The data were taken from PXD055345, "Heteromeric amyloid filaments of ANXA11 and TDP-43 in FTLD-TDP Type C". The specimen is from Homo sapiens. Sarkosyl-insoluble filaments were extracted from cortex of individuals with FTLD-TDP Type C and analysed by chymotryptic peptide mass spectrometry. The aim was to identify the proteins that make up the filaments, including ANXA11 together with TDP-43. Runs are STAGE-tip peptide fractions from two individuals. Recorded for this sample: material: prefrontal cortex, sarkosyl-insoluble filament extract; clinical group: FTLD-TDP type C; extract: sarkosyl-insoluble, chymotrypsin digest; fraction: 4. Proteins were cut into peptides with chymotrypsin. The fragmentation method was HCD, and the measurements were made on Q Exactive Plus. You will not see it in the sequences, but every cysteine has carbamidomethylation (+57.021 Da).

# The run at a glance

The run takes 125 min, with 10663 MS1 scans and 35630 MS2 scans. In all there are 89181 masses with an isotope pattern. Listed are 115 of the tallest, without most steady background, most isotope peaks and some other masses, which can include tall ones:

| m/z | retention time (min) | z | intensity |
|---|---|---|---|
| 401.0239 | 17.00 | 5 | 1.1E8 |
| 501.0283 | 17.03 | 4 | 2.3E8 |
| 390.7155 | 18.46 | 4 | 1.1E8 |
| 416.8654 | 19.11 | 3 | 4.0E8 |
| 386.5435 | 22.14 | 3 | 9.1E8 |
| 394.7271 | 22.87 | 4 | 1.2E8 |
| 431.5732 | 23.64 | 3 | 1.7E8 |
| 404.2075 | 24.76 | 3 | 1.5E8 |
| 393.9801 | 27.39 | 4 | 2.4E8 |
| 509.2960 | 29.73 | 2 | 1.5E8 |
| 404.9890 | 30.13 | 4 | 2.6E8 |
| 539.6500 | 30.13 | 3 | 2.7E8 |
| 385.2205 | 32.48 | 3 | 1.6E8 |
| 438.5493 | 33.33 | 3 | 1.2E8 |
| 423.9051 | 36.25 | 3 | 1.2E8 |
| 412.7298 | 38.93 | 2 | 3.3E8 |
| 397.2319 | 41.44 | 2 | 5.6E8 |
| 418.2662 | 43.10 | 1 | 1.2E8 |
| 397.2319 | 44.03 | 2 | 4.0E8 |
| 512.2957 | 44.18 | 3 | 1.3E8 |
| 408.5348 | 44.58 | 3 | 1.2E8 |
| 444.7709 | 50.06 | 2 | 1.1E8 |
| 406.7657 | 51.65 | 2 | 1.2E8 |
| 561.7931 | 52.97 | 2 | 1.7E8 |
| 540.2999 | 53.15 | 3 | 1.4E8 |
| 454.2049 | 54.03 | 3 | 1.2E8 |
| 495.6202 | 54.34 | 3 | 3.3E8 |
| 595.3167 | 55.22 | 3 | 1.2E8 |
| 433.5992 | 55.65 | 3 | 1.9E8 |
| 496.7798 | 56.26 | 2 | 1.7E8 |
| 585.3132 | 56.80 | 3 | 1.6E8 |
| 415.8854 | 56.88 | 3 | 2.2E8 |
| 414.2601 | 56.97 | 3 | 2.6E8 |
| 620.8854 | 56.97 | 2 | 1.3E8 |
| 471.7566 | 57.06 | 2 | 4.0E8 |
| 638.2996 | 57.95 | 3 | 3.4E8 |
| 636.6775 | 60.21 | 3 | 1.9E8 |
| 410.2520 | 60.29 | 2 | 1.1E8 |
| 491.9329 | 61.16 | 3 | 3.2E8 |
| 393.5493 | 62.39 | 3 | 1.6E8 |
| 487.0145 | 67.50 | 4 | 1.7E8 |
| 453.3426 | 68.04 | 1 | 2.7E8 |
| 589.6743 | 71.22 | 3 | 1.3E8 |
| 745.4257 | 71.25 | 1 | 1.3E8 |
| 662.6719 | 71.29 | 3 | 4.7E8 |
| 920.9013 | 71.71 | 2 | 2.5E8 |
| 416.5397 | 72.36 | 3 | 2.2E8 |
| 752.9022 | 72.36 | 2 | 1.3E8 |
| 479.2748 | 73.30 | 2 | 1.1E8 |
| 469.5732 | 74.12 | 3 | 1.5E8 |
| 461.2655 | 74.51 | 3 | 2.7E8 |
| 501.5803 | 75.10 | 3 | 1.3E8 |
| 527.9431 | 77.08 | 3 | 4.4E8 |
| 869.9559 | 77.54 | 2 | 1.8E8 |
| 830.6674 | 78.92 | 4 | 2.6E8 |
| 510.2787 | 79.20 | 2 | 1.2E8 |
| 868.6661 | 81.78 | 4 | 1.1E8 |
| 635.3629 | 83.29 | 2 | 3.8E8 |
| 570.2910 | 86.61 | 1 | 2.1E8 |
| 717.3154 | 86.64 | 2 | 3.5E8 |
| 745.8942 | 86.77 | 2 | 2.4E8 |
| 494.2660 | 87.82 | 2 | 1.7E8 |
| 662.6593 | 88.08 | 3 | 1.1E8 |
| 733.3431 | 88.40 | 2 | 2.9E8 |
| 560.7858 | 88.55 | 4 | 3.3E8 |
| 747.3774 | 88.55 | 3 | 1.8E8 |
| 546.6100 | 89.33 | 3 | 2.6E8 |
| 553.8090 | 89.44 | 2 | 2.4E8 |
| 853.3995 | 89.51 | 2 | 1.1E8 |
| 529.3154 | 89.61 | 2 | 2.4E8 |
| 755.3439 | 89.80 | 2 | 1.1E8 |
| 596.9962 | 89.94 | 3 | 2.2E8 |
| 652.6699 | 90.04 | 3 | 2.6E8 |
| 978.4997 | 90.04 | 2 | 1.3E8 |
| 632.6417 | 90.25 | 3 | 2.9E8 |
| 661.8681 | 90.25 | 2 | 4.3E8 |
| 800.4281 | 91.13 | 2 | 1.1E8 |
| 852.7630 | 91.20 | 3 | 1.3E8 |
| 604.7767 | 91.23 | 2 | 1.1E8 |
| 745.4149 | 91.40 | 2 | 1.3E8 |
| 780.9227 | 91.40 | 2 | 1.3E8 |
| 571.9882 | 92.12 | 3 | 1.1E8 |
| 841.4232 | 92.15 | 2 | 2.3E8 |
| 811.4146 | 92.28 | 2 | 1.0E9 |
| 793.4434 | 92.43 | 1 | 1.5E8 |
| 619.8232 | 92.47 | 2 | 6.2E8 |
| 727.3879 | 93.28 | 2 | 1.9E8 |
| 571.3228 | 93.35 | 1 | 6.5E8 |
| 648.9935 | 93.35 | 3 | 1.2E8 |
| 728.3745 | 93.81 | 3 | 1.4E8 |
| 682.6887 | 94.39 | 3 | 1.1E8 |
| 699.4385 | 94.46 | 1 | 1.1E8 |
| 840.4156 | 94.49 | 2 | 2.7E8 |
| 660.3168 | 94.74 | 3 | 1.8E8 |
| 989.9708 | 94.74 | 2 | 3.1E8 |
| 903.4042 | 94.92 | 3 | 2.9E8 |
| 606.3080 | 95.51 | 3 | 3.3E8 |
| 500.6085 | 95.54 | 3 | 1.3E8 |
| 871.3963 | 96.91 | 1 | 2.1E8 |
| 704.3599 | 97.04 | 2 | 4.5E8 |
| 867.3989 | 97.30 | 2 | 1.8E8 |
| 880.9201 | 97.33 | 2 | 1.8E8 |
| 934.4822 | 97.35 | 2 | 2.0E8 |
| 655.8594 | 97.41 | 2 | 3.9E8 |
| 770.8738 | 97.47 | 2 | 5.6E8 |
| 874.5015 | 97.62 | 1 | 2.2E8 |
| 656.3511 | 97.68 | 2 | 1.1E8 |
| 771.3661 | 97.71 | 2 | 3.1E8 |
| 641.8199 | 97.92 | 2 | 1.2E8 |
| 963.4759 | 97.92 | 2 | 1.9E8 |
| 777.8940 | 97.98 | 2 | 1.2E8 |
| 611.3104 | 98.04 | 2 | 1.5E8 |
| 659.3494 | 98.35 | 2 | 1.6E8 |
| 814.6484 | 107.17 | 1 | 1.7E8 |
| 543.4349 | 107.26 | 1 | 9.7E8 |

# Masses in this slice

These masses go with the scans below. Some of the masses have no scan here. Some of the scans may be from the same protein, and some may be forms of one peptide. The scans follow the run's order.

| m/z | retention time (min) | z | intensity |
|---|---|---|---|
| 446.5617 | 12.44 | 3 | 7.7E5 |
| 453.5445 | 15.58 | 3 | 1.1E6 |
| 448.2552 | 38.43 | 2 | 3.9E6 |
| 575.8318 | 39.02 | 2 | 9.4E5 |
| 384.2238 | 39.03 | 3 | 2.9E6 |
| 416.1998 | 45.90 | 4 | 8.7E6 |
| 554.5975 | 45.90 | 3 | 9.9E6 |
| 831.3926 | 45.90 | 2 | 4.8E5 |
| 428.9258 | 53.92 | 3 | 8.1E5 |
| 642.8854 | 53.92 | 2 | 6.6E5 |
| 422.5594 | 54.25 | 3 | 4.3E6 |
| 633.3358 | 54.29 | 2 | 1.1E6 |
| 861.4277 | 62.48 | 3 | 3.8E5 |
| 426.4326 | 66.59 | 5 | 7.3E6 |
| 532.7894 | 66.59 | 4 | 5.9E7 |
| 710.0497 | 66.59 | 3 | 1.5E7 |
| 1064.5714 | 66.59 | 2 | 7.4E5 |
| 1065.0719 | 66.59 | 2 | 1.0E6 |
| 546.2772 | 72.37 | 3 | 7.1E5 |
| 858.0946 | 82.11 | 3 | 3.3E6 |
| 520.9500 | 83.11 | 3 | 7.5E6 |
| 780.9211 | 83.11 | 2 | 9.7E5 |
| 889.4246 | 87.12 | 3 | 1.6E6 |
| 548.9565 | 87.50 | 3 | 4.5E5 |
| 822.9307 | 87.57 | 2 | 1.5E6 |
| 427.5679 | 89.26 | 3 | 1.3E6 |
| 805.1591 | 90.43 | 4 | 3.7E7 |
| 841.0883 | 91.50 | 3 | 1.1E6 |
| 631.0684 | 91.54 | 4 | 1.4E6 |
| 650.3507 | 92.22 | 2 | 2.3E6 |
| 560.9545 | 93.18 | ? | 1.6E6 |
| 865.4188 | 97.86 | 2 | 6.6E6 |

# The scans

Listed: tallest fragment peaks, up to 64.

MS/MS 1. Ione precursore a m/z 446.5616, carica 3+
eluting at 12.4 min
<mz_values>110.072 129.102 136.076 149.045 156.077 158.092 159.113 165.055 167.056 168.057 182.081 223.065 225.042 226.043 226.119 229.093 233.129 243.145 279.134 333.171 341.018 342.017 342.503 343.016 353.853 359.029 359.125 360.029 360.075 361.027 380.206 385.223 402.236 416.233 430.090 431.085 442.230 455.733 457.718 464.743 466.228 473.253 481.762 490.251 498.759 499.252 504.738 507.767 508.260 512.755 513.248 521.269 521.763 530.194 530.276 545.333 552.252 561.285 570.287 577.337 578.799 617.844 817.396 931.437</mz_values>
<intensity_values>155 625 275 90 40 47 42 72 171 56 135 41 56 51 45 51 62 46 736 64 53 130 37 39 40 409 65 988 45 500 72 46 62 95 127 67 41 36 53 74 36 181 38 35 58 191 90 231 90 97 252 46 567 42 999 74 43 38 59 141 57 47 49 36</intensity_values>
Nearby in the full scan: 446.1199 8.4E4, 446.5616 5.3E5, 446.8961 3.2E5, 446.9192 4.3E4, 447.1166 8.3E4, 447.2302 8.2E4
Leading candidate: KNHKHSVNNPY
Assignment confidence: probable, 95%
Lower-ranked matches: nothing close
Fragment assignments: b9 2+ 530.276, y2 279.134, b9-NH3 2+ 521.763, Imm-Y 136.076, b8 2+ 473.253, Imm-H 110.072, y1 182.081, b7 2+ 416.233, b8-NH3 2+ 464.743, b3 380.206, b10-NH3 2+ 570.287, b10 2+ 578.799, b9-H2O 2+ 521.269, b2 243.145, b2-NH3 226.119, internal-HKHS 490.251

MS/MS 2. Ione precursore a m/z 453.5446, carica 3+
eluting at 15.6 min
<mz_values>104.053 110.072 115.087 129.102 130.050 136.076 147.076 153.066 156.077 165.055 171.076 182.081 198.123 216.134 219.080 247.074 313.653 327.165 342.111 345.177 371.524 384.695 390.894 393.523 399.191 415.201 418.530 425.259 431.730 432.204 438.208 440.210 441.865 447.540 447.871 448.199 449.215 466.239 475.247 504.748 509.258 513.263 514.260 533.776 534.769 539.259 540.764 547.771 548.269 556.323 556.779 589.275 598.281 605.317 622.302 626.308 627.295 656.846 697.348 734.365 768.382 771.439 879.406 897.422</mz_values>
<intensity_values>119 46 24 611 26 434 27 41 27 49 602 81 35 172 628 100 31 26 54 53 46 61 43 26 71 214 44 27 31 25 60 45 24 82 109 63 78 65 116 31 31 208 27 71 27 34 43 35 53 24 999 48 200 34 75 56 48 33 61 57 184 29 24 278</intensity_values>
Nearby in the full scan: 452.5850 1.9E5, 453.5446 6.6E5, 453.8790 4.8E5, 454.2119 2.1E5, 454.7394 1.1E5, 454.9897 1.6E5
Leading candidate: DMSKEAARKCY
Assignment confidence: secure, 99%
Lower-ranked matches: nothing close
Fragment assignments: y9 2+ 556.779, a2 219.080, Imm-Y 136.076, y7 897.422, y10 3+ 415.201, y8 2+ 513.263, y6 768.382, internal-SK 216.134, Imm-M 104.053, p-NH3 3+ 447.871, b2 247.074, p-H2O 3+ 447.540, y1 182.081, y7 2+ 449.215, y10 2+ 622.302, y6 2+ 384.695, y5 697.348, y4 626.308, y2 342.111, y9-NH3 2+ 548.269, internal-SKE 345.177, b10 2+ 589.275, y9 3+ 371.524, y7-H2O 2+ 440.210, y9-H2O 2+ 547.771, internal-SK-H2O 198.123, y8-NH3 2+ 504.748, b9 2+ 509.258, internal-SKE-H2O 327.165, y7-H2O 879.406

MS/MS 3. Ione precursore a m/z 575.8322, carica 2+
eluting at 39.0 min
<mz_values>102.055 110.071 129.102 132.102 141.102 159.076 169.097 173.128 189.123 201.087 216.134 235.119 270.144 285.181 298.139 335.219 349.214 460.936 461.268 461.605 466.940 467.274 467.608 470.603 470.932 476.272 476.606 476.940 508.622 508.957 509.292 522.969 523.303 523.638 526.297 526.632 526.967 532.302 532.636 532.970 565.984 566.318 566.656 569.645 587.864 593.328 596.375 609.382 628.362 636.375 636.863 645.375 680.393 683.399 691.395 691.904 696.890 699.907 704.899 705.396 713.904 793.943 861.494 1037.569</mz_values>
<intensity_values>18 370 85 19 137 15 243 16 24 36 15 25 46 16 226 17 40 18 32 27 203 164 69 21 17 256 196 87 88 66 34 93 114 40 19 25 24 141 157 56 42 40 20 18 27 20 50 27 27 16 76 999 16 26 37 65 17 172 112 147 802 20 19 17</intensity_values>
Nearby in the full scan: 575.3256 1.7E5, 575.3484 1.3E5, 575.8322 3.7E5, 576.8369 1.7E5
Leading candidate: ISKGHPLGATGL
Assignment confidence: probable, 90%
Lower-ranked matches: nothing close
Fragment assignments: Imm-H 110.071, b5 523.303, y7 628.362, y2 189.123, y1 132.102, b9 861.494, y11 1037.569, a2 173.128

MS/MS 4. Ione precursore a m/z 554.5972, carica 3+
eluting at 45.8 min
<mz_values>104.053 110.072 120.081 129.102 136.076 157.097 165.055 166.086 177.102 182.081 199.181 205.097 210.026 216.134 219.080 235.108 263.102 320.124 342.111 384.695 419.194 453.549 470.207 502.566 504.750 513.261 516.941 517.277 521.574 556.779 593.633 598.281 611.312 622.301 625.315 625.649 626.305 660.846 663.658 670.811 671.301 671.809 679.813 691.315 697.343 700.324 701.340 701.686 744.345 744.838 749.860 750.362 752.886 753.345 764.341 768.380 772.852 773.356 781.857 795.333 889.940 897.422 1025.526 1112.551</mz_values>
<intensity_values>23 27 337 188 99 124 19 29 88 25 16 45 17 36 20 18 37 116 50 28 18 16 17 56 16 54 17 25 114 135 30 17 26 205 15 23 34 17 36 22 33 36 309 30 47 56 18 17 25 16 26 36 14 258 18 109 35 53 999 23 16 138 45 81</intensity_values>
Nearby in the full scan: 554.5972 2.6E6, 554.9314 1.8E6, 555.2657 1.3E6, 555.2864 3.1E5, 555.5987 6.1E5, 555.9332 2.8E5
Relative to scan 2, this peptide measures about 303.16 Da heavier. The peaks in common include that scan's y4, y5, y6, y6 2+, y7, y8 2+, y9 2+ and y10 2+. Moved by the same mass, divided by the ion's charge: scan 2's b9 2+ to 660.846 (b12 2+ here).
Leading candidate: VGFDMSKEAARKCY
Assignment confidence: secure, 99%
Lower-ranked matches: nothing close
Fragment assignments: y13 2+ 781.857, Imm-F 120.081, y11 2+ 679.813, y12 2+ 753.345, y10 2+ 622.301, a2 129.102, y7 897.422, y9 2+ 556.779, b2 157.097, internal-GFD 320.124, y13 3+ 521.574, y6 768.380, Imm-Y 136.076, internal-GF-CO 177.102, y9 1112.551, y12 3+ 502.566, y8 2+ 513.261, y13-H2O 2+ M+1 773.356, y2 342.111, y5 697.343, internal-GF 205.097, y8 1025.526, internal-FD 263.102, internal-SK 216.134, y13-H2O 2+ 772.852, y4 626.305, y11-NH3 2+ 671.301, y6 2+ 384.695, y12-H2O 2+ 744.345, y1 182.081, Imm-M 104.053, y11-H2O 2+ 670.811, internal-MS 219.080, internal-FD-CO 235.108, b4 419.194, b12 2+ 660.846, y3 470.207, y8-NH3 2+ 504.750, y12-NH3 2+ 744.838

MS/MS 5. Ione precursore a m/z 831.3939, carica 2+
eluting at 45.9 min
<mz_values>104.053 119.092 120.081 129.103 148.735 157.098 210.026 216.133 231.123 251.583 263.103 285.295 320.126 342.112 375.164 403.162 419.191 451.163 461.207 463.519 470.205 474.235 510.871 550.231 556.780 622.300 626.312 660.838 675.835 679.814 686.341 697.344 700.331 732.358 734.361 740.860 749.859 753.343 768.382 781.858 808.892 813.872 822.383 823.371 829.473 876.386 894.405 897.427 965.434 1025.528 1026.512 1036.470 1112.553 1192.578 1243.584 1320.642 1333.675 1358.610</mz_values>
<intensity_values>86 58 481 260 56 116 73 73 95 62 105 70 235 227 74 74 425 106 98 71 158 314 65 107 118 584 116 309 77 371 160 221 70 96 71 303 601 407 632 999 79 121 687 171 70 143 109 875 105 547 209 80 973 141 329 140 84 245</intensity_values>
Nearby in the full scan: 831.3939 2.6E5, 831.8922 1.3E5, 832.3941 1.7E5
Same neutral mass as scan 4, in a different charge state and at about the same time. The peaks in common include that scan's y7, y8, y9, y9 2+, y10 2+, y11 2+, y12 2+ and y13 2+.
Leading candidate: VGFDMSKEAARKCY
Assignment confidence: secure, 99%
Lower-ranked matches: nothing close
Fragment assignments: y13 2+ 781.858, y9 1112.553, y7 897.427, p-H2O 2+ 822.383, y6 768.382, y10 2+ 622.300, y8 1025.528, Imm-F 120.081, b4 419.191, y12 2+ 753.343, y11 2+ 679.814, y10 1243.584, b12 2+ 660.838, b13 2+ 740.860, a2 129.103, y11 1358.610, internal-GFD 320.126, y2 342.112, y5 697.344, y3 470.205, b8-H2O 876.386, b11 1192.578, y9 2+ 556.780, y4 626.312, b2 157.098, b8 894.405, b5 550.231, internal-GFDM 451.163, internal-FD 263.103, b9 965.434, Imm-M 104.053, b10 1036.470, internal-SK 216.133

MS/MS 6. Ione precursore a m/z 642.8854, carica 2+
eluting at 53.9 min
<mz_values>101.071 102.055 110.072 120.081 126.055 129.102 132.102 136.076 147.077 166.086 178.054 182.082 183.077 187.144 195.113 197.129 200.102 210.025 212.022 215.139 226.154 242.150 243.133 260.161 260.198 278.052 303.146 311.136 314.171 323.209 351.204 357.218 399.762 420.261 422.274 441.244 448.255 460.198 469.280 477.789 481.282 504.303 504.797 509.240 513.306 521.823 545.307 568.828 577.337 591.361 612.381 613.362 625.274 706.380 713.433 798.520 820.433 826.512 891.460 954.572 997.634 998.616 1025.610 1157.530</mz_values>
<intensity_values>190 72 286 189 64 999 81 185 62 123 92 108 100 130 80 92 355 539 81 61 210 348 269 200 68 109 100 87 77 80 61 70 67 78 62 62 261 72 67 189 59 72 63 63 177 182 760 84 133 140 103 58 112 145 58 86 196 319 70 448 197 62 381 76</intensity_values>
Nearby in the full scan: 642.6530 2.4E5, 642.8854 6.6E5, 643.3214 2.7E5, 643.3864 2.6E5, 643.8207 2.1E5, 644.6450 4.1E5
Leading candidate: KRVVETIQAQL
Assignment confidence: secure, 99%
Lower-ranked matches: nothing close
Fragment assignments: b8 954.572, b9 1025.610, y2-H2O 242.150, b7 826.512, y2-NH3 243.133, y2 260.161, Imm-Q 101.071, b8 2+ 477.789, b9 2+ 513.306, b10 2+ 577.337, b5 612.381, a7 798.520, b10-NH3 2+ 568.828, y1 132.102, y3-NH3 314.171, Imm-E 102.055, b9-H2O 2+ 504.303, b6 2+ 357.218, b8-NH3 2+ 469.280, b9-NH3 2+ 504.797, y4-H2O 441.244, b6 713.433

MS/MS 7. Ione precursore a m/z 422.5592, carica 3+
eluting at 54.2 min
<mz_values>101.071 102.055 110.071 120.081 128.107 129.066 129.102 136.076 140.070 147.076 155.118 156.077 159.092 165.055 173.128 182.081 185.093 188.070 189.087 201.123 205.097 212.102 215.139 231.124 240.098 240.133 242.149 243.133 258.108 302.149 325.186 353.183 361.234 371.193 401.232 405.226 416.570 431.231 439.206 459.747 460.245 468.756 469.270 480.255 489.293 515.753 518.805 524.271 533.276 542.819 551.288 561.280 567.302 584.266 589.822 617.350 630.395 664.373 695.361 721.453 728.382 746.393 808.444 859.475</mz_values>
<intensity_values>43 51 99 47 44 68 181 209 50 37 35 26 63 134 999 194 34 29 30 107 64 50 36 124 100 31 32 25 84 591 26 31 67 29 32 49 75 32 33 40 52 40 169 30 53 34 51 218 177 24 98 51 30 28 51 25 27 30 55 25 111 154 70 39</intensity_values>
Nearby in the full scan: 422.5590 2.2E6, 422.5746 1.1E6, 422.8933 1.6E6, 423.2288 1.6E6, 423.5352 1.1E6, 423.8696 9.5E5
Leading candidate: SLEQIQKHPW
Assignment confidence: secure, 99%
Lower-ranked matches: nothing close
Fragment assignments: a2 173.128, y2 302.149, y8-H2O 2+ 524.271, y8 2+ 533.276, b2 201.123, internal-EQ-H2O 240.098, Imm-H 110.071, internal-EQ 258.108, y6 808.444, y1 205.097, Imm-W 159.092, y5 695.361, y7-NH3 2+ 460.245, y9 2+ 589.822, Imm-E 102.055, b7-H2O 2+ 405.226, Imm-Q 101.071, y7 2+ 468.756, internal-LE-CO 215.139, y3 439.206, internal-QI 242.149, internal-LEQ-H2O 353.183, y4 567.302, internal-LEQ 371.193, internal-LE 243.133

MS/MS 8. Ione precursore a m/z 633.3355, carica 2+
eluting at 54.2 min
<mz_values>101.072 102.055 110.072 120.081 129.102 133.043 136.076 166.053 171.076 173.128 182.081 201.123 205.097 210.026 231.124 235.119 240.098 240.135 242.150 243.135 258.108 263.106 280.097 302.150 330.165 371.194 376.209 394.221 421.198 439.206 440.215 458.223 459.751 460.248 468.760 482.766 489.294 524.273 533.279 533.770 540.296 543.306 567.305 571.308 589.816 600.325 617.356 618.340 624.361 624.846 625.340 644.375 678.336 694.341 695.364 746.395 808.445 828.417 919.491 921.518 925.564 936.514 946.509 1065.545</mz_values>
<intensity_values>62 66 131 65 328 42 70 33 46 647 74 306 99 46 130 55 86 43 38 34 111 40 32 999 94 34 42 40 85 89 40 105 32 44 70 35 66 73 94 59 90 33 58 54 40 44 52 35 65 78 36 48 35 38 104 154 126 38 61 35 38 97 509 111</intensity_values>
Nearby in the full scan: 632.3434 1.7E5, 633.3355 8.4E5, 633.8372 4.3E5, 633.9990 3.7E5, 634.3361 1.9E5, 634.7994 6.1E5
Same neutral mass as scan 7, at another charge and at about the same time. Shared peaks include scan 7's y2, y3, y4, y5, y6, y7 2+, y8 2+ and y9 2+.
Leading candidate: SLEQIQKHPW
Assignment confidence: secure, 99%
Lower-ranked matches: nothing close
Fragment assignments: y2 302.150, a2 173.128, b8-H2O 946.509, b2 201.123, Imm-H 110.072, y6 808.445, internal-EQ 258.108, y8 1065.545, b4 458.223, y5 695.364, y1 205.097, y7 936.514, b3 330.165, y8 2+ 533.279, y3 439.206, internal-EQ-H2O 240.098, y3-H2O 421.198, y8-H2O 2+ 524.273, y7 2+ 468.760, Imm-E 102.055, Imm-Q 101.072, y7-NH3 919.491, y4 567.305, internal-HP 235.119, b5 571.308, y7-NH3 2+ 460.248, internal-QKH 394.221, b4-H2O 440.215, y9 2+ 589.816, internal-QI 242.150, y5-NH3 678.336, b8 2+ 482.766, internal-LE 243.135, internal-LEQ 371.194

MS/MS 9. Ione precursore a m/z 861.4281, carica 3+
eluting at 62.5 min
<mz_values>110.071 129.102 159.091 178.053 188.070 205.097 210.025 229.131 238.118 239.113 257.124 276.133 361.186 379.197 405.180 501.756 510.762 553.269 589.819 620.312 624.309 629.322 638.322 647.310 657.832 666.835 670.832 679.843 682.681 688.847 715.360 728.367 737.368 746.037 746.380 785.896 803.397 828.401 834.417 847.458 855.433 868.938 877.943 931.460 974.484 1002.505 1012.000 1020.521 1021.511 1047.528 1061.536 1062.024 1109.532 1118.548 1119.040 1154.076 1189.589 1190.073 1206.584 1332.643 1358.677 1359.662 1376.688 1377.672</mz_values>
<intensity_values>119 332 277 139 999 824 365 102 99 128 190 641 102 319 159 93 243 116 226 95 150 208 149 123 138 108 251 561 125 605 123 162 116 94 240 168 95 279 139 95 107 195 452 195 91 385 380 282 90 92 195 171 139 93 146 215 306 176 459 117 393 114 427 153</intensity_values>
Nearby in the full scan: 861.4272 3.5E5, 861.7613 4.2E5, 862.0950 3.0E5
Leading candidate: HTPR[Methyl]ASPTGTPGTTPPPSPGGGVGGAAW
Assignment confidence: outside chance, 35%
Lower-ranked matches: nothing close
Fragment assignments: y1 205.097, y2 276.133, b14 2+ 688.847, b14-H2O 2+ 679.843, y14 1206.584, b18 2+ 877.943, b14 1376.688, b14-H2O 1358.677, b10-H2O 1002.505, b22 2+ 1012.000, internal-PPPS 379.197, b27 2+ 1189.589, b10 1020.521, y10 828.401, Imm-W 159.091, b10 2+ 510.762, b26 2+ 1154.076, b13-H2O 2+ 629.322, b23 2+ 1061.536, b18-H2O 2+ 868.938, internal-GGAA 257.124, b16 2+ 785.896, b15-H2O 2+ 728.367, b13 2+ 638.322, b25 2+ M+1 1119.040, b17 2+ 834.417, y13 1109.532, b2 239.113, Imm-H 110.071, b15 2+ 737.368, b14-NH3 1359.662, p-H2O 3+ 855.433, b25 2+ 1118.548, b10-H2O 2+ 501.756, b21-H2O 2+ 974.484

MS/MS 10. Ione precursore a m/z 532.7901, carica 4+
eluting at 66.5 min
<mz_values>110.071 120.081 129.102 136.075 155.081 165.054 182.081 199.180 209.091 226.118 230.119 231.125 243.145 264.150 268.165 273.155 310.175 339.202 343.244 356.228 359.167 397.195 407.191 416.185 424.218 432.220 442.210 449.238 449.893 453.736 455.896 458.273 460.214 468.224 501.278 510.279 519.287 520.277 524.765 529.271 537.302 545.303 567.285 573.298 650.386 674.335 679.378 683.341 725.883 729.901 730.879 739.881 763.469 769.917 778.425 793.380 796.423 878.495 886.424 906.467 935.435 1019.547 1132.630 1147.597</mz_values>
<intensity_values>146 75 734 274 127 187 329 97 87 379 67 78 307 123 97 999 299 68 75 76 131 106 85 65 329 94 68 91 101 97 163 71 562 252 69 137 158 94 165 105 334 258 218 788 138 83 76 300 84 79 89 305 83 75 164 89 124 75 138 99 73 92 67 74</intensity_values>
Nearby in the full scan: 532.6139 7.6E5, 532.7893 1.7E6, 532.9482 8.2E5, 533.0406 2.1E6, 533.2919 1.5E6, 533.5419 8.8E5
Leading candidate: SDRTIPTDKHVDLLINKY
Assignment confidence: secure, 99%
Lower-ranked matches: nothing close
Fragment assignments: b5 573.298, b4 460.214, y4 537.302, y1 182.081, y3 424.218, internal-NK 243.145, b13 2+ 739.881, b12 2+ 683.341, y2 310.175, Imm-Y 136.075, a5 545.303, b10-H2O 2+ 567.285, y13 2+ 778.425, b12 3+ 455.896, y13 3+ 519.287, Imm-H 110.071, b8 886.424, y5 650.386, b3 359.167, b14 2+ 796.423, a4 432.220, y4-NH3 520.277, b13-H2O 2+ 730.879, y3-NH3 407.191, y6 763.469, b12-H2O 2+ 674.335, y12 2+ 729.901, internal-INK 356.228, y11 2+ 679.378, y13-NH3 2+ 769.917, y7 878.495

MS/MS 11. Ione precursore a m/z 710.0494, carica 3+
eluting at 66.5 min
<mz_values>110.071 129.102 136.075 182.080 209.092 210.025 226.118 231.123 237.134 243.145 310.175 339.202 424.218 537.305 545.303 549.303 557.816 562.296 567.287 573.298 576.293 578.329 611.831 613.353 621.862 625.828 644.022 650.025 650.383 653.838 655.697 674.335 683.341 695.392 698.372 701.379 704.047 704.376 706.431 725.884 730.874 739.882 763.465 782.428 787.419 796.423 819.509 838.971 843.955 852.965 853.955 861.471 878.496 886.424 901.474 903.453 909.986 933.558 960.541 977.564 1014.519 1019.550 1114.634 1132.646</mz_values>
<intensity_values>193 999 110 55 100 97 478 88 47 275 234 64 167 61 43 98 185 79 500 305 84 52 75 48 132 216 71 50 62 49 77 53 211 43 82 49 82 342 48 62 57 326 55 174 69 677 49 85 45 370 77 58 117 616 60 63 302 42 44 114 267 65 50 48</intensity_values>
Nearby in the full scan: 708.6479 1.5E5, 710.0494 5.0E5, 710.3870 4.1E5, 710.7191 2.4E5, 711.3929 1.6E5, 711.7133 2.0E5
Same neutral mass as scan 10, at another charge and at about the same time. The peaks in common include scan 10's b14 2+, y1, y2, y3, y4, y5, y6 and y7.
Leading candidate: SDRTIPTDKHVDLLINKY
Assignment confidence: secure, 99%
Lower-ranked matches: nothing close
Fragment assignments: b14 2+ 796.423, b8 886.424, b10-H2O 2+ 567.287, b15 2+ 852.965, p-NH3 3+ 704.376, b13 2+ 739.882, b5 573.298, b16 2+ 909.986, internal-NK 243.145, b9 1014.519, y2 310.175, b11 2+ 625.828, b12 2+ 683.341, Imm-H 110.071, y9 2+ 557.816, y3 424.218, y10 2+ 621.862, y7 878.496, y8 977.564, Imm-Y 136.075, y9-NH3 2+ 549.303, b10 2+ 576.293, p-H2O 3+ 704.047, b14-H2O 2+ 787.419, y5 650.383, y4 537.305, b16-NH3 2+ 901.474, y7-NH3 861.471, b13-H2O 2+ 730.874, y1 182.080, y6 763.465, b12-H2O 2+ 674.335, y10-NH3 2+ 613.353, internal-HV 237.134, b15-H2O 2+ 843.955, y8-NH3 960.541, a5 545.303

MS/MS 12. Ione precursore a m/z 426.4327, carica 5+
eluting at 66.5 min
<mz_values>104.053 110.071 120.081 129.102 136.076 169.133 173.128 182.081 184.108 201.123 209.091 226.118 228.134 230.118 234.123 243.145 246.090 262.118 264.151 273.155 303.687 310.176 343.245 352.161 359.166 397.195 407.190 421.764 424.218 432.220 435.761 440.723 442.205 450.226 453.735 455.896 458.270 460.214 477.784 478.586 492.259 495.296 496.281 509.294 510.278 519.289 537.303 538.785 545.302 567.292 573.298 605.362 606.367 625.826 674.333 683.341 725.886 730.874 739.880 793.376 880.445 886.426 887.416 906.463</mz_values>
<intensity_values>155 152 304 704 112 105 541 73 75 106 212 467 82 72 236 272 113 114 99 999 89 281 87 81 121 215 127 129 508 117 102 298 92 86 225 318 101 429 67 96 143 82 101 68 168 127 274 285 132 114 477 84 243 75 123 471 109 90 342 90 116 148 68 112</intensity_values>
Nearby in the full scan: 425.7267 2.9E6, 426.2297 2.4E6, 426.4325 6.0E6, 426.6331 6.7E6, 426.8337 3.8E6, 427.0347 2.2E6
The same neutral mass as scan 11, at another charge and at about the same time. Shared peaks include that scan's b8, b11 2+, b12 2+, b13 2+, y1, y2, y3 and y4.
Leading candidate: SDRTIPTDKHVDLLINKY
Assignment confidence: secure, 99%
Lower-ranked matches: nothing close
Fragment assignments: y3 424.218, b5 573.298, b12 2+ 683.341, b4 460.214, b13 2+ 739.880, b12 3+ 455.896, y2 310.176, y4 537.303, Imm-H 110.071, b8 886.426, a5 545.302, y3-NH3 407.190, y13 3+ 519.289, b12-H2O 2+ 674.333, b3 359.166, a4 432.220, b10-H2O 2+ 567.292, Imm-Y 136.076, b4-H2O 442.205, b13-H2O 2+ 730.874, internal-HVD 352.161, b11 2+ 625.826, y1 182.081

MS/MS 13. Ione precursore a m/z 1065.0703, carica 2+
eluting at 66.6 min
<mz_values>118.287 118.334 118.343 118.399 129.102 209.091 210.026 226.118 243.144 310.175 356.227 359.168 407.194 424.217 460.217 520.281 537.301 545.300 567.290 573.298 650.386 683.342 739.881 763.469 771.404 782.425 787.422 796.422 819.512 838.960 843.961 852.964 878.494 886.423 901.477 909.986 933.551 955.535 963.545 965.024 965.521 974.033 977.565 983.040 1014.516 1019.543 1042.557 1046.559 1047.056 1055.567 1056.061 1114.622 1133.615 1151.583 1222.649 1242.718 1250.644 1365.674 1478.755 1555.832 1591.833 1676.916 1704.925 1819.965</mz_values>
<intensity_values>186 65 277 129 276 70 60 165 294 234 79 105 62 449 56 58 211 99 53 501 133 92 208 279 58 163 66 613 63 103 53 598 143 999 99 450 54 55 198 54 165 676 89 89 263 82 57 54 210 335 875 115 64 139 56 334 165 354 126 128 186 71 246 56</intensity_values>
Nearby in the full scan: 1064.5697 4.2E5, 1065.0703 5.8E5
Leading candidate: SDRTIPTDKHVDLLINKY as its M+1 isotope
Assignment confidence: secure, 99%
Lower-ranked matches: nothing close
Fragment assignments: b8 886.423, p-NH3 2+ 1056.061, b17 2+ 974.033, b14 2+ 796.422, b15 2+ 852.964, b5 573.298, b16 2+ 909.986, y3 424.217, b12 1365.674, p-H2O 2+ 1055.567, y10 1242.718, internal-NK 243.144, y6 763.469, b9 1014.516, b15 1704.925, y2 310.175, y4 537.301, b13 2+ 739.881, y16 2+ 963.545, b14 1591.833, b11 1250.644, b17-NH3 2+ 965.521, y7 878.494, b10 1151.583, y5 650.386, y13 1555.832, b13 1478.755, y9 1114.622, b3 359.168, a5 545.300, b16-NH3 2+ 901.477, b12 2+ 683.342, y8 977.565, internal-INK 356.227, b14-H2O 2+ 787.422, y3-NH3 407.194, y4-NH3 520.281, b7 771.404, a11 1222.649, b4 460.217, b17-H2O 2+ 965.024, b10-H2O 2+ 567.290, b15-H2O 2+ 843.961

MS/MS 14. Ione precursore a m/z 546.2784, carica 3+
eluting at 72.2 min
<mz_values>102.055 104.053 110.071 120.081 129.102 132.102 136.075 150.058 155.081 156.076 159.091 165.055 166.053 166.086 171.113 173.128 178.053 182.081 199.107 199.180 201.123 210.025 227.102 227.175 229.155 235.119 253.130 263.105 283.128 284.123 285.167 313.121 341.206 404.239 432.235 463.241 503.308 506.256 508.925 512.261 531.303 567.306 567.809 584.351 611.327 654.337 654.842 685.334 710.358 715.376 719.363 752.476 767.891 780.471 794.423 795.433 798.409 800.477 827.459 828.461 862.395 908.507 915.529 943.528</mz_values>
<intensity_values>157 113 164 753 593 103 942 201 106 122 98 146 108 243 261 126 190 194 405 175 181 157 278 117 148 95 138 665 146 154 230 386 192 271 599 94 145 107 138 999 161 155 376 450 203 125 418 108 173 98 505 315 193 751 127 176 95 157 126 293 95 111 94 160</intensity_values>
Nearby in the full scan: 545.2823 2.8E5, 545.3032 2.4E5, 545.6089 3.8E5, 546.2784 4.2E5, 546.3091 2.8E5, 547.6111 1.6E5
Leading candidate: TPESSPELAKRSWF as its M+2 isotope
Assignment confidence: favoured, 80%
Lower-ranked matches: nothing close
Fragment assignments: Imm-F 120.081, y11 2+ M+1 654.842, b2 199.107, y9 2+ M+1 567.809, a2 171.113, y1 166.086, y6 M+1 795.433, Imm-E 102.055, y9 2+ 567.306, y6 794.423, y11 2+ 654.337, Imm-W 159.091

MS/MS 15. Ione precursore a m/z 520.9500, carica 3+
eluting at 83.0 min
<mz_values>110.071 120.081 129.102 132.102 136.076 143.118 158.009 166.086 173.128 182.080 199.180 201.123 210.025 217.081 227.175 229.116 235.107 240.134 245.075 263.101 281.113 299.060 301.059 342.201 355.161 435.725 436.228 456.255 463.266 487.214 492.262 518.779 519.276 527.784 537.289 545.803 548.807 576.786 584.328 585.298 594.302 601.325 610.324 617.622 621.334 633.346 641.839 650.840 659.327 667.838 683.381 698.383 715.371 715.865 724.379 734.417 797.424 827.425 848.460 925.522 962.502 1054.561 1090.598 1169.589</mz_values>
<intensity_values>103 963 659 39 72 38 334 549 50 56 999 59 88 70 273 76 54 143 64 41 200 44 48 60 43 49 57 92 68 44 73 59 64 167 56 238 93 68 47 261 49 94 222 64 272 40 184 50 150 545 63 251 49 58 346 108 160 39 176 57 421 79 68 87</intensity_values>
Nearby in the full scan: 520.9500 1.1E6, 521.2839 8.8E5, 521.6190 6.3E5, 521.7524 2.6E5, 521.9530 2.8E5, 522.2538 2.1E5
Leading candidate: LLDEKNNIRIADF
Assignment confidence: secure, 99%
Lower-ranked matches: nothing close
Fragment assignments: a2 199.180, Imm-F 120.081, y1 166.086, y11 2+ 667.838, y8 962.502, y12 2+ 724.379, b2 227.175, y5 621.334, b12 2+ 698.383, y9 2+ 545.803, y10 2+ 610.324, y2 281.113, y7 848.460, y11-NH3 2+ 659.327, y6 734.417, b9 2+ 548.807, internal-RIAD 456.255, internal-LD 229.116, internal-DE-CO 217.081, y9 1090.598, internal-DE 245.075, b3 342.201, internal-LD-CO 201.123, y12-NH3 2+ 715.865, y9-NH3 2+ 537.289, y12-H2O 2+ 715.371, internal-DEKN 487.214, y2-H2O 263.101, b7 827.425

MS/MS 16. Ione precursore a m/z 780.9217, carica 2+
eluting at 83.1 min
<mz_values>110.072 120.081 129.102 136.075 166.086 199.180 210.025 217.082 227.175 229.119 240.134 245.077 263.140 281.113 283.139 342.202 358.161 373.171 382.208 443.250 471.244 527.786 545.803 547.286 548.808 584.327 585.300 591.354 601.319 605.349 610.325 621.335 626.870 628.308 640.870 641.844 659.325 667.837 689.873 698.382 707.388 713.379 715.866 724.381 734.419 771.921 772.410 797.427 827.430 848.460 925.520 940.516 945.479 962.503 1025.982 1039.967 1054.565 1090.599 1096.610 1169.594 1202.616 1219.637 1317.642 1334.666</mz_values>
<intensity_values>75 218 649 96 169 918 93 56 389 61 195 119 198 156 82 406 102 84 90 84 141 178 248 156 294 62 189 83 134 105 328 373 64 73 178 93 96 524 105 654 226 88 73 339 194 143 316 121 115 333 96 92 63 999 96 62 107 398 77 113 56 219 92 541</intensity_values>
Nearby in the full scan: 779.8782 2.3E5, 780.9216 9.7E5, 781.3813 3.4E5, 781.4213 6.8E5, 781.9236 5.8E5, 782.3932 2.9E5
Same neutral mass as scan 15, in a different charge state and at about the same time. The peaks in common include that scan's y6, y7, y8, y9, y9 2+, y10 2+, y11 2+ and y12 2+.
Leading candidate: LLDEKNNIRIADF
Assignment confidence: secure, 99%
Lower-ranked matches: nothing close
Fragment assignments: y8 962.503, a2 199.180, b12 2+ 698.382, y11 1334.666, y11 2+ 667.837, b3 342.202, y9 1090.599, b2 227.175, y5 621.335, y12 2+ 724.381, y7 848.460, y10 2+ 610.325, p-NH3 2+ 772.410, b9 2+ 548.808, y9 2+ 545.803, y10 1219.637, Imm-F 120.081, y6 734.419, b11 2+ 640.870, y1 166.086, y2 281.113, p-H2O 2+ 771.921, b4 471.244, y10-H2O 2+ 601.319, internal-DE 245.077, b7 827.430, b10 2+ 605.349, b12-NH3 2+ 689.873, internal-LDE 358.161, y11-NH3 2+ 659.325, b8 940.516, y11-NH3 1317.642, b6 713.379, a4 443.250, internal-DEK 373.171, b9 1096.610, y12-NH3 2+ 715.866, y8-NH3 945.479, internal-LD 229.119, internal-DE-CO 217.082, y10-NH3 1202.616

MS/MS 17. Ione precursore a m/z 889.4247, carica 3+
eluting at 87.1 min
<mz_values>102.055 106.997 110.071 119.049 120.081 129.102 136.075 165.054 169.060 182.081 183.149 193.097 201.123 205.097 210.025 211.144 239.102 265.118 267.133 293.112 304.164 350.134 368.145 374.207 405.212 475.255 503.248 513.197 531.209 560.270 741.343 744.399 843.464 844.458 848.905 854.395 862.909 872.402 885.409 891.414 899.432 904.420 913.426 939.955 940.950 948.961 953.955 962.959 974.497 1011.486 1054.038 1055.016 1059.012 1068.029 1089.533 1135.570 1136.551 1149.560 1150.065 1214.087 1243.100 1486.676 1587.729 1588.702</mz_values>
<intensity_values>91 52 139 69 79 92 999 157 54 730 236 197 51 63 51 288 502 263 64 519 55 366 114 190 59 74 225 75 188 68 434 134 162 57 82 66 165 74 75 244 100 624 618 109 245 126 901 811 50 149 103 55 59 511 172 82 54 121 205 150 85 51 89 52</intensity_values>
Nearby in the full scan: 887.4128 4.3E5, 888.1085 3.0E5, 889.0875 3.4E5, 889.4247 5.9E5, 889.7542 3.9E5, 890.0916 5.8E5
Leading candidate: not identified

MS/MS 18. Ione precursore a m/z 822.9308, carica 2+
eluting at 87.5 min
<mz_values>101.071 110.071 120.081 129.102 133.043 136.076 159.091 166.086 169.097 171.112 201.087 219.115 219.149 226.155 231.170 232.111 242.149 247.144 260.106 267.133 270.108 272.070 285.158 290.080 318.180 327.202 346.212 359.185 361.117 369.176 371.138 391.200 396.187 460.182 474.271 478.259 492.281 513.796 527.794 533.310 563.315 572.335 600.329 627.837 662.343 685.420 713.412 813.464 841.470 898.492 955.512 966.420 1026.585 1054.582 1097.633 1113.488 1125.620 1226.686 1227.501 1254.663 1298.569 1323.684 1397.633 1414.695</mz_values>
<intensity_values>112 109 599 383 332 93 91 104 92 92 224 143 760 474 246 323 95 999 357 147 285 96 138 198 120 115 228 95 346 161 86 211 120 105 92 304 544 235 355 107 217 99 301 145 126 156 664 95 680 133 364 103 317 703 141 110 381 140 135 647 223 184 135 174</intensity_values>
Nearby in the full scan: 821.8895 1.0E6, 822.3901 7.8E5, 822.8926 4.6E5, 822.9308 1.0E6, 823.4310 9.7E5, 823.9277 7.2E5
Leading candidate: MARQLIQGGVAECVL
Assignment confidence: secure, 99%
Lower-ranked matches: nothing close
Fragment assignments: b10 1054.582, b7 841.470, b6 713.412, b12 1254.663, b11 1125.620, b9 955.512, b10 2+ 527.794, internal-AEC 361.117, Imm-C(cam) 133.043, a10 1026.585, b9 2+ 478.259, b5 600.329, y2 231.170, b11 2+ 563.315, y3 391.200, b13 1414.695, a6 685.420, b12 2+ 627.837, internal-GGVA 285.158, b8 898.492, Imm-Q 101.071, internal-VAEC 460.182, a5 572.335, b3 359.185

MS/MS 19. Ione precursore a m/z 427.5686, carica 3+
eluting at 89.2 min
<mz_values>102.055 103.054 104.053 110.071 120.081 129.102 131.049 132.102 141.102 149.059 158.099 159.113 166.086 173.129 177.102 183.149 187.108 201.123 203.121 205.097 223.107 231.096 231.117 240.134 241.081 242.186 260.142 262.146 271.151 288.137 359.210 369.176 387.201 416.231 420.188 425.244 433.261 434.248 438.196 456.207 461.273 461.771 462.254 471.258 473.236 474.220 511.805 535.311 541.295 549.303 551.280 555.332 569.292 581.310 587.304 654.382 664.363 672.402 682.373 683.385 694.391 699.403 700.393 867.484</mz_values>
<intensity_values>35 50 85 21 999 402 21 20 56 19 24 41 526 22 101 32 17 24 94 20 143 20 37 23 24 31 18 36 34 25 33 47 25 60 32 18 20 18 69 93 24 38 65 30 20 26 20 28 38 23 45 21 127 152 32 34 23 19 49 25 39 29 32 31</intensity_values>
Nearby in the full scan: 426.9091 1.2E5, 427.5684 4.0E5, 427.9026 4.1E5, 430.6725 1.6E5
Leading candidate: EEKSIIKMVGF
Assignment confidence: secure, 99%
Lower-ranked matches: nothing close
Fragment assignments: Imm-F 120.081, y1 166.086, y5 581.310, y2 223.107, b5-H2O 569.292, internal-MV-CO 203.121, b4-H2O 456.207, Imm-M 104.053, internal-KMVG 416.231, b6-H2O 682.373, b3-H2O 369.176, y6 694.391, internal-MV 231.117, a1 102.055, internal-KMV 359.210, b6 700.393, b5 587.304, internal-IK 242.186, b8-H2O 2+ 471.258, b4 474.220, internal-MVG 288.137, internal-SI 201.123, b2-H2O 241.081, b10-H2O 2+ 549.303, internal-SI-CO 173.129, y9 2+ 511.805, y2-H2O 205.097, a2 231.096, internal-KM 260.142

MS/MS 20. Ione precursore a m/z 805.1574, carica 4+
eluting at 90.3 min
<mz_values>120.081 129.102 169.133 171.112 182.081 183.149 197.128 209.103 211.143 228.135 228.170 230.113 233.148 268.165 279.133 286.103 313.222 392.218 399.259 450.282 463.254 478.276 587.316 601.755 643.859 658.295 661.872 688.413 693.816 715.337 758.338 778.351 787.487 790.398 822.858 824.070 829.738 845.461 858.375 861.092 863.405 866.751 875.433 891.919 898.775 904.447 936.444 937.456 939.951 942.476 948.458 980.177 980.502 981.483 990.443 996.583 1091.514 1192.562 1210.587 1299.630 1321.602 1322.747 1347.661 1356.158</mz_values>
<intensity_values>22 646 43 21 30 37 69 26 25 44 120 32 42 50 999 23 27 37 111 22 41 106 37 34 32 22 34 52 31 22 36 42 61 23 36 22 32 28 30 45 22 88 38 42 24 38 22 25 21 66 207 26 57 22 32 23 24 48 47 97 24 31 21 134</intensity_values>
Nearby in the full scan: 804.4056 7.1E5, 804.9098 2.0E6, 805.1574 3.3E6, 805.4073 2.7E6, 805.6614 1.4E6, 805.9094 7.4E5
Leading candidate: VKPGAENSRDYPDLAEEAGKKALADAQIPY as its M+1 isotope
Assignment confidence: uncertain, 45%
Lower-ranked matches: VKPGAENSRDYPDLAEEAGKKALADAQ[Deamidated]IPY - outside chance, 10%
Fragment assignments for the first candidate: y2 279.133, b2 228.170, b27 3+ 942.476, y3 392.218, y1 182.081, internal-KAL 313.222, b28 3+ 980.177, b2-NH3 211.143, b17 2+ 936.444, b16-NH3 2+ 863.405, b13 2+ 715.337

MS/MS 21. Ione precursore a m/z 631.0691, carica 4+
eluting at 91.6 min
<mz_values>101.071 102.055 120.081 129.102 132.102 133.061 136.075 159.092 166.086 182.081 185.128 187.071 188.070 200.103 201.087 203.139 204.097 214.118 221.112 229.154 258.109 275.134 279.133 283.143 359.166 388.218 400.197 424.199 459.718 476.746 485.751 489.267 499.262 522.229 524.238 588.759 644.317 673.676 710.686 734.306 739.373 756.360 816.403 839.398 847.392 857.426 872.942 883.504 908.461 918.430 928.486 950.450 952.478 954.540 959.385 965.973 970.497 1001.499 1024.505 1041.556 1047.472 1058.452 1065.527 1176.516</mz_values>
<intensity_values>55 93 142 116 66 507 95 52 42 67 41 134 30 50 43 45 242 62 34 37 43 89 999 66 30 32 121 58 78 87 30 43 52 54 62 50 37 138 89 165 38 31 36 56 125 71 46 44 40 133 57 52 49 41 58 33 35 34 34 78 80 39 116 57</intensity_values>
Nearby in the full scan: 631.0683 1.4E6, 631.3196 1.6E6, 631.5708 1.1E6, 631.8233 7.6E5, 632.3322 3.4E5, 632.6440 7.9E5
Leading candidate: SRDYPDLAEEAGKKALADAQIPY
Assignment confidence: secure, 99%
Lower-ranked matches: nothing close
Fragment assignments: y2 279.133, b6 734.306, internal-AD 187.071, b8 918.430, b7 847.392, b20 2+ 1065.527, Imm-Y 136.075, Imm-E 102.055, b20 3+ 710.686, b9 1047.472, b8 2+ 459.718, y1 182.081, b9 2+ 524.238, b7 2+ 424.199, b10 1176.516, Imm-Q 101.071, b4 522.229, b10 2+ 588.759, internal-AQ 200.103, b16 2+ 872.942, internal-EAG 258.109, internal-AE 201.087, internal-LA 185.128, b17 2+ 908.461, b18 3+ 644.317, b15 2+ 816.403, b19 2+ 1001.499, b18 2+ 965.973, b3 359.166

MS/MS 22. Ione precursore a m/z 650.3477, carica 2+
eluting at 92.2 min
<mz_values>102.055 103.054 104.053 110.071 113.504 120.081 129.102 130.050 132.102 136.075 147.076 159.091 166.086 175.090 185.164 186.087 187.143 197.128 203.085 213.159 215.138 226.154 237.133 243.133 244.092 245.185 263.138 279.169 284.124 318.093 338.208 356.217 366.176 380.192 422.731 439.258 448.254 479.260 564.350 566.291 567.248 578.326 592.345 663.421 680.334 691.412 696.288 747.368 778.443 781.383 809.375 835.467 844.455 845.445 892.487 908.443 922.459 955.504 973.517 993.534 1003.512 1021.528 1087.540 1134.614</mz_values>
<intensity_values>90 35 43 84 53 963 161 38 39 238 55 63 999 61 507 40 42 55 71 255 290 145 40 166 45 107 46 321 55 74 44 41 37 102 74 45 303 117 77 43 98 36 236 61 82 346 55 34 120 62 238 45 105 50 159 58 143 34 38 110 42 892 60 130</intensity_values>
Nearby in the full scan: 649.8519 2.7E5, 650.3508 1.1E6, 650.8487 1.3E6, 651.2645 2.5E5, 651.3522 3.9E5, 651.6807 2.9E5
Leading candidate: LVLEHVSGGELF
Assignment confidence: secure, 99%
Lower-ranked matches: nothing close
Fragment assignments: y1 166.086, Imm-F 120.081, b10 1021.528, a2 185.164, b6 691.412, y2 279.169, internal-LE-CO 215.138, b2 213.159, b5 592.345, internal-LE 243.133, b9 892.487, b11 1134.614, b7 778.443, internal-VLEH 479.260, a10 993.534, internal-LEH 380.192, Imm-E 102.055, Imm-H 110.071, a5 564.350, a6 663.421, y10 1087.540, b8 835.467, internal-GGE 244.092, b10-H2O 1003.512, internal-HV 237.133, internal-EHV 366.176

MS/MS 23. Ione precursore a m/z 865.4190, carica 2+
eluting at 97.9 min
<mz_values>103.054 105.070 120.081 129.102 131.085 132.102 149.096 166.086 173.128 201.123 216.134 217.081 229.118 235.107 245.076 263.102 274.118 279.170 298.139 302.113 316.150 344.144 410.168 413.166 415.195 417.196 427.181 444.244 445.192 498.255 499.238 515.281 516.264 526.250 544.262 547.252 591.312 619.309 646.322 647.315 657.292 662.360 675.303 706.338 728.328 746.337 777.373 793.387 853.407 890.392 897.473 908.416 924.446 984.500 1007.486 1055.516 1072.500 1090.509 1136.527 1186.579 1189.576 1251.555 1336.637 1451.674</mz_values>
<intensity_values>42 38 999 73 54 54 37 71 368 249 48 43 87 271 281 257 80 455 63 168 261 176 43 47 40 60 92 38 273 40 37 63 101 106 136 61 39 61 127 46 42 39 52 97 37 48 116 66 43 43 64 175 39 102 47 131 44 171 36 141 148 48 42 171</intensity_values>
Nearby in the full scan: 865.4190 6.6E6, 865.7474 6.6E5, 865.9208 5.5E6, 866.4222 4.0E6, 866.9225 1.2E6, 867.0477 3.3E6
Leading candidate: SLDEVMASKEVFDFL
Assignment confidence: secure, 99%
Lower-ranked matches: nothing close
Fragment assignments: Imm-F 120.081, y2 279.170, a2 173.128, internal-DE 245.076, b4 445.192, internal-FD-CO 235.107, b3 316.150, internal-FD 263.102, b2 201.123, internal-DEV 344.144, b13 1451.674, b10 1090.509, b11 1189.576, y10 1186.579, b5 544.262, b5-H2O 526.250, y8 984.500, a5 516.264, b4-H2O 427.181, internal-LD 229.118, y7 897.473, b3-H2O 298.139, a4 417.196, y1 132.102, b6 675.303, b7 746.337, internal-SK 216.134, b10-H2O 1072.500, internal-DE-CO 217.081, internal-FDF 410.168, b12 1336.637, b6-H2O 657.292, internal-SKEV 444.244, b7-H2O 728.328

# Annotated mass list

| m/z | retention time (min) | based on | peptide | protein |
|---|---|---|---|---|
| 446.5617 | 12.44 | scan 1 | KNHKHSVNNPY | SCP2 |
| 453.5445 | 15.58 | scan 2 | DMSKEAARKCY | SCP2 |
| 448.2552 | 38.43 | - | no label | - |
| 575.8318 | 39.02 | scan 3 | ISKGHPLGATGL | SCP2 |
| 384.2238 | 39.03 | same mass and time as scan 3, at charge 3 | ISKGHPLGATGL | SCP2 |
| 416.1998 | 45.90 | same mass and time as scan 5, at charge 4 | VGFDMSKEAARKCY | SCP2 |
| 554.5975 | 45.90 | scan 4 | VGFDMSKEAARKCY | SCP2 |
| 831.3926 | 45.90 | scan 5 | VGFDMSKEAARKCY | SCP2 |
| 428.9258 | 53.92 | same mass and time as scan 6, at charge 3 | KRVVETIQAQL | BRSK1 (or a close relative) |
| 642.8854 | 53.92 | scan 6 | KRVVETIQAQL | BRSK1 (or a close relative) |
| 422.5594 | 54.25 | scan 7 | SLEQIQKHPW | BRSK1 |
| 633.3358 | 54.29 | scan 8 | SLEQIQKHPW | BRSK1 |
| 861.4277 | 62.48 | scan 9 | HTPR[Methyl]ASPTGTPGTTPPPSPGGGVGGAAW (only a guess) | BRSK1, if the peptide is right |
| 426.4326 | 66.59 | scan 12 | SDRTIPTDKHVDLLINKY | SCP2 |
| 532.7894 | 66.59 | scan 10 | SDRTIPTDKHVDLLINKY | SCP2 |
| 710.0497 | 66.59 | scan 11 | SDRTIPTDKHVDLLINKY | SCP2 |
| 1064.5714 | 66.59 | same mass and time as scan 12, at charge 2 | SDRTIPTDKHVDLLINKY | SCP2 |
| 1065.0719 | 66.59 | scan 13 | SDRTIPTDKHVDLLINKY as its M+1 isotope | SCP2 |
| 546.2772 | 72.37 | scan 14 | TPESSPELAKRSWF as its M+2 isotope (uncertain) | BRSK1, if the peptide is right |
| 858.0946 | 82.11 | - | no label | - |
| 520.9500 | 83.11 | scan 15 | LLDEKNNIRIADF | BRSK1 (or a close relative) |
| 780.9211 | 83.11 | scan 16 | LLDEKNNIRIADF | BRSK1 (or a close relative) |
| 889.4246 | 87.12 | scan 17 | no label | - |
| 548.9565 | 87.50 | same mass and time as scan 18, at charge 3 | MARQLIQGGVAECVL | SCP2 |
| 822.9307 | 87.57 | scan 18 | MARQLIQGGVAECVL | SCP2 |
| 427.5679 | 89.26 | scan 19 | EEKSIIKMVGF | SCP2 |
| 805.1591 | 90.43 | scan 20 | VKPGAENSRDYPDLAEEAGKKALADAQIPY as its M+1 isotope (only a guess) | SCP2, if the peptide is right |
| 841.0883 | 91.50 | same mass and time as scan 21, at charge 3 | SRDYPDLAEEAGKKALADAQIPY | SCP2 |
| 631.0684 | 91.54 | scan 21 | SRDYPDLAEEAGKKALADAQIPY | SCP2 |
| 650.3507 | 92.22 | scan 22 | LVLEHVSGGELF | BRSK1 (or a close relative) |
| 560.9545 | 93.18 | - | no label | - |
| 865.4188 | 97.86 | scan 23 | SLDEVMASKEVFDFL | SCP2 |

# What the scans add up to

- Scans 1, 2, 3, 4, 5, 10, 11, 12, 13, 18, 19, 21 and 23: 9 peptides of Sterol carrier protein 2 (SCP2, P22307). These scans cover residues 32-54, 103-117, 134-151, 187-197, 205-219, 268-289 and 351-362 of its 547 residues. Scan 20 may belong here too.
- Scans 6, 7, 8, 15, 16 and 22: 4 peptides of Serine/threonine-protein kinase BRSK1 (BRSK1, Q8TDC3). These scans cover residues 108-119, 163-175, 275-284 and 703-713 of its 778 residues. 3 of the peptides could also come from a close relative. Scans 9 and 14 may belong here too.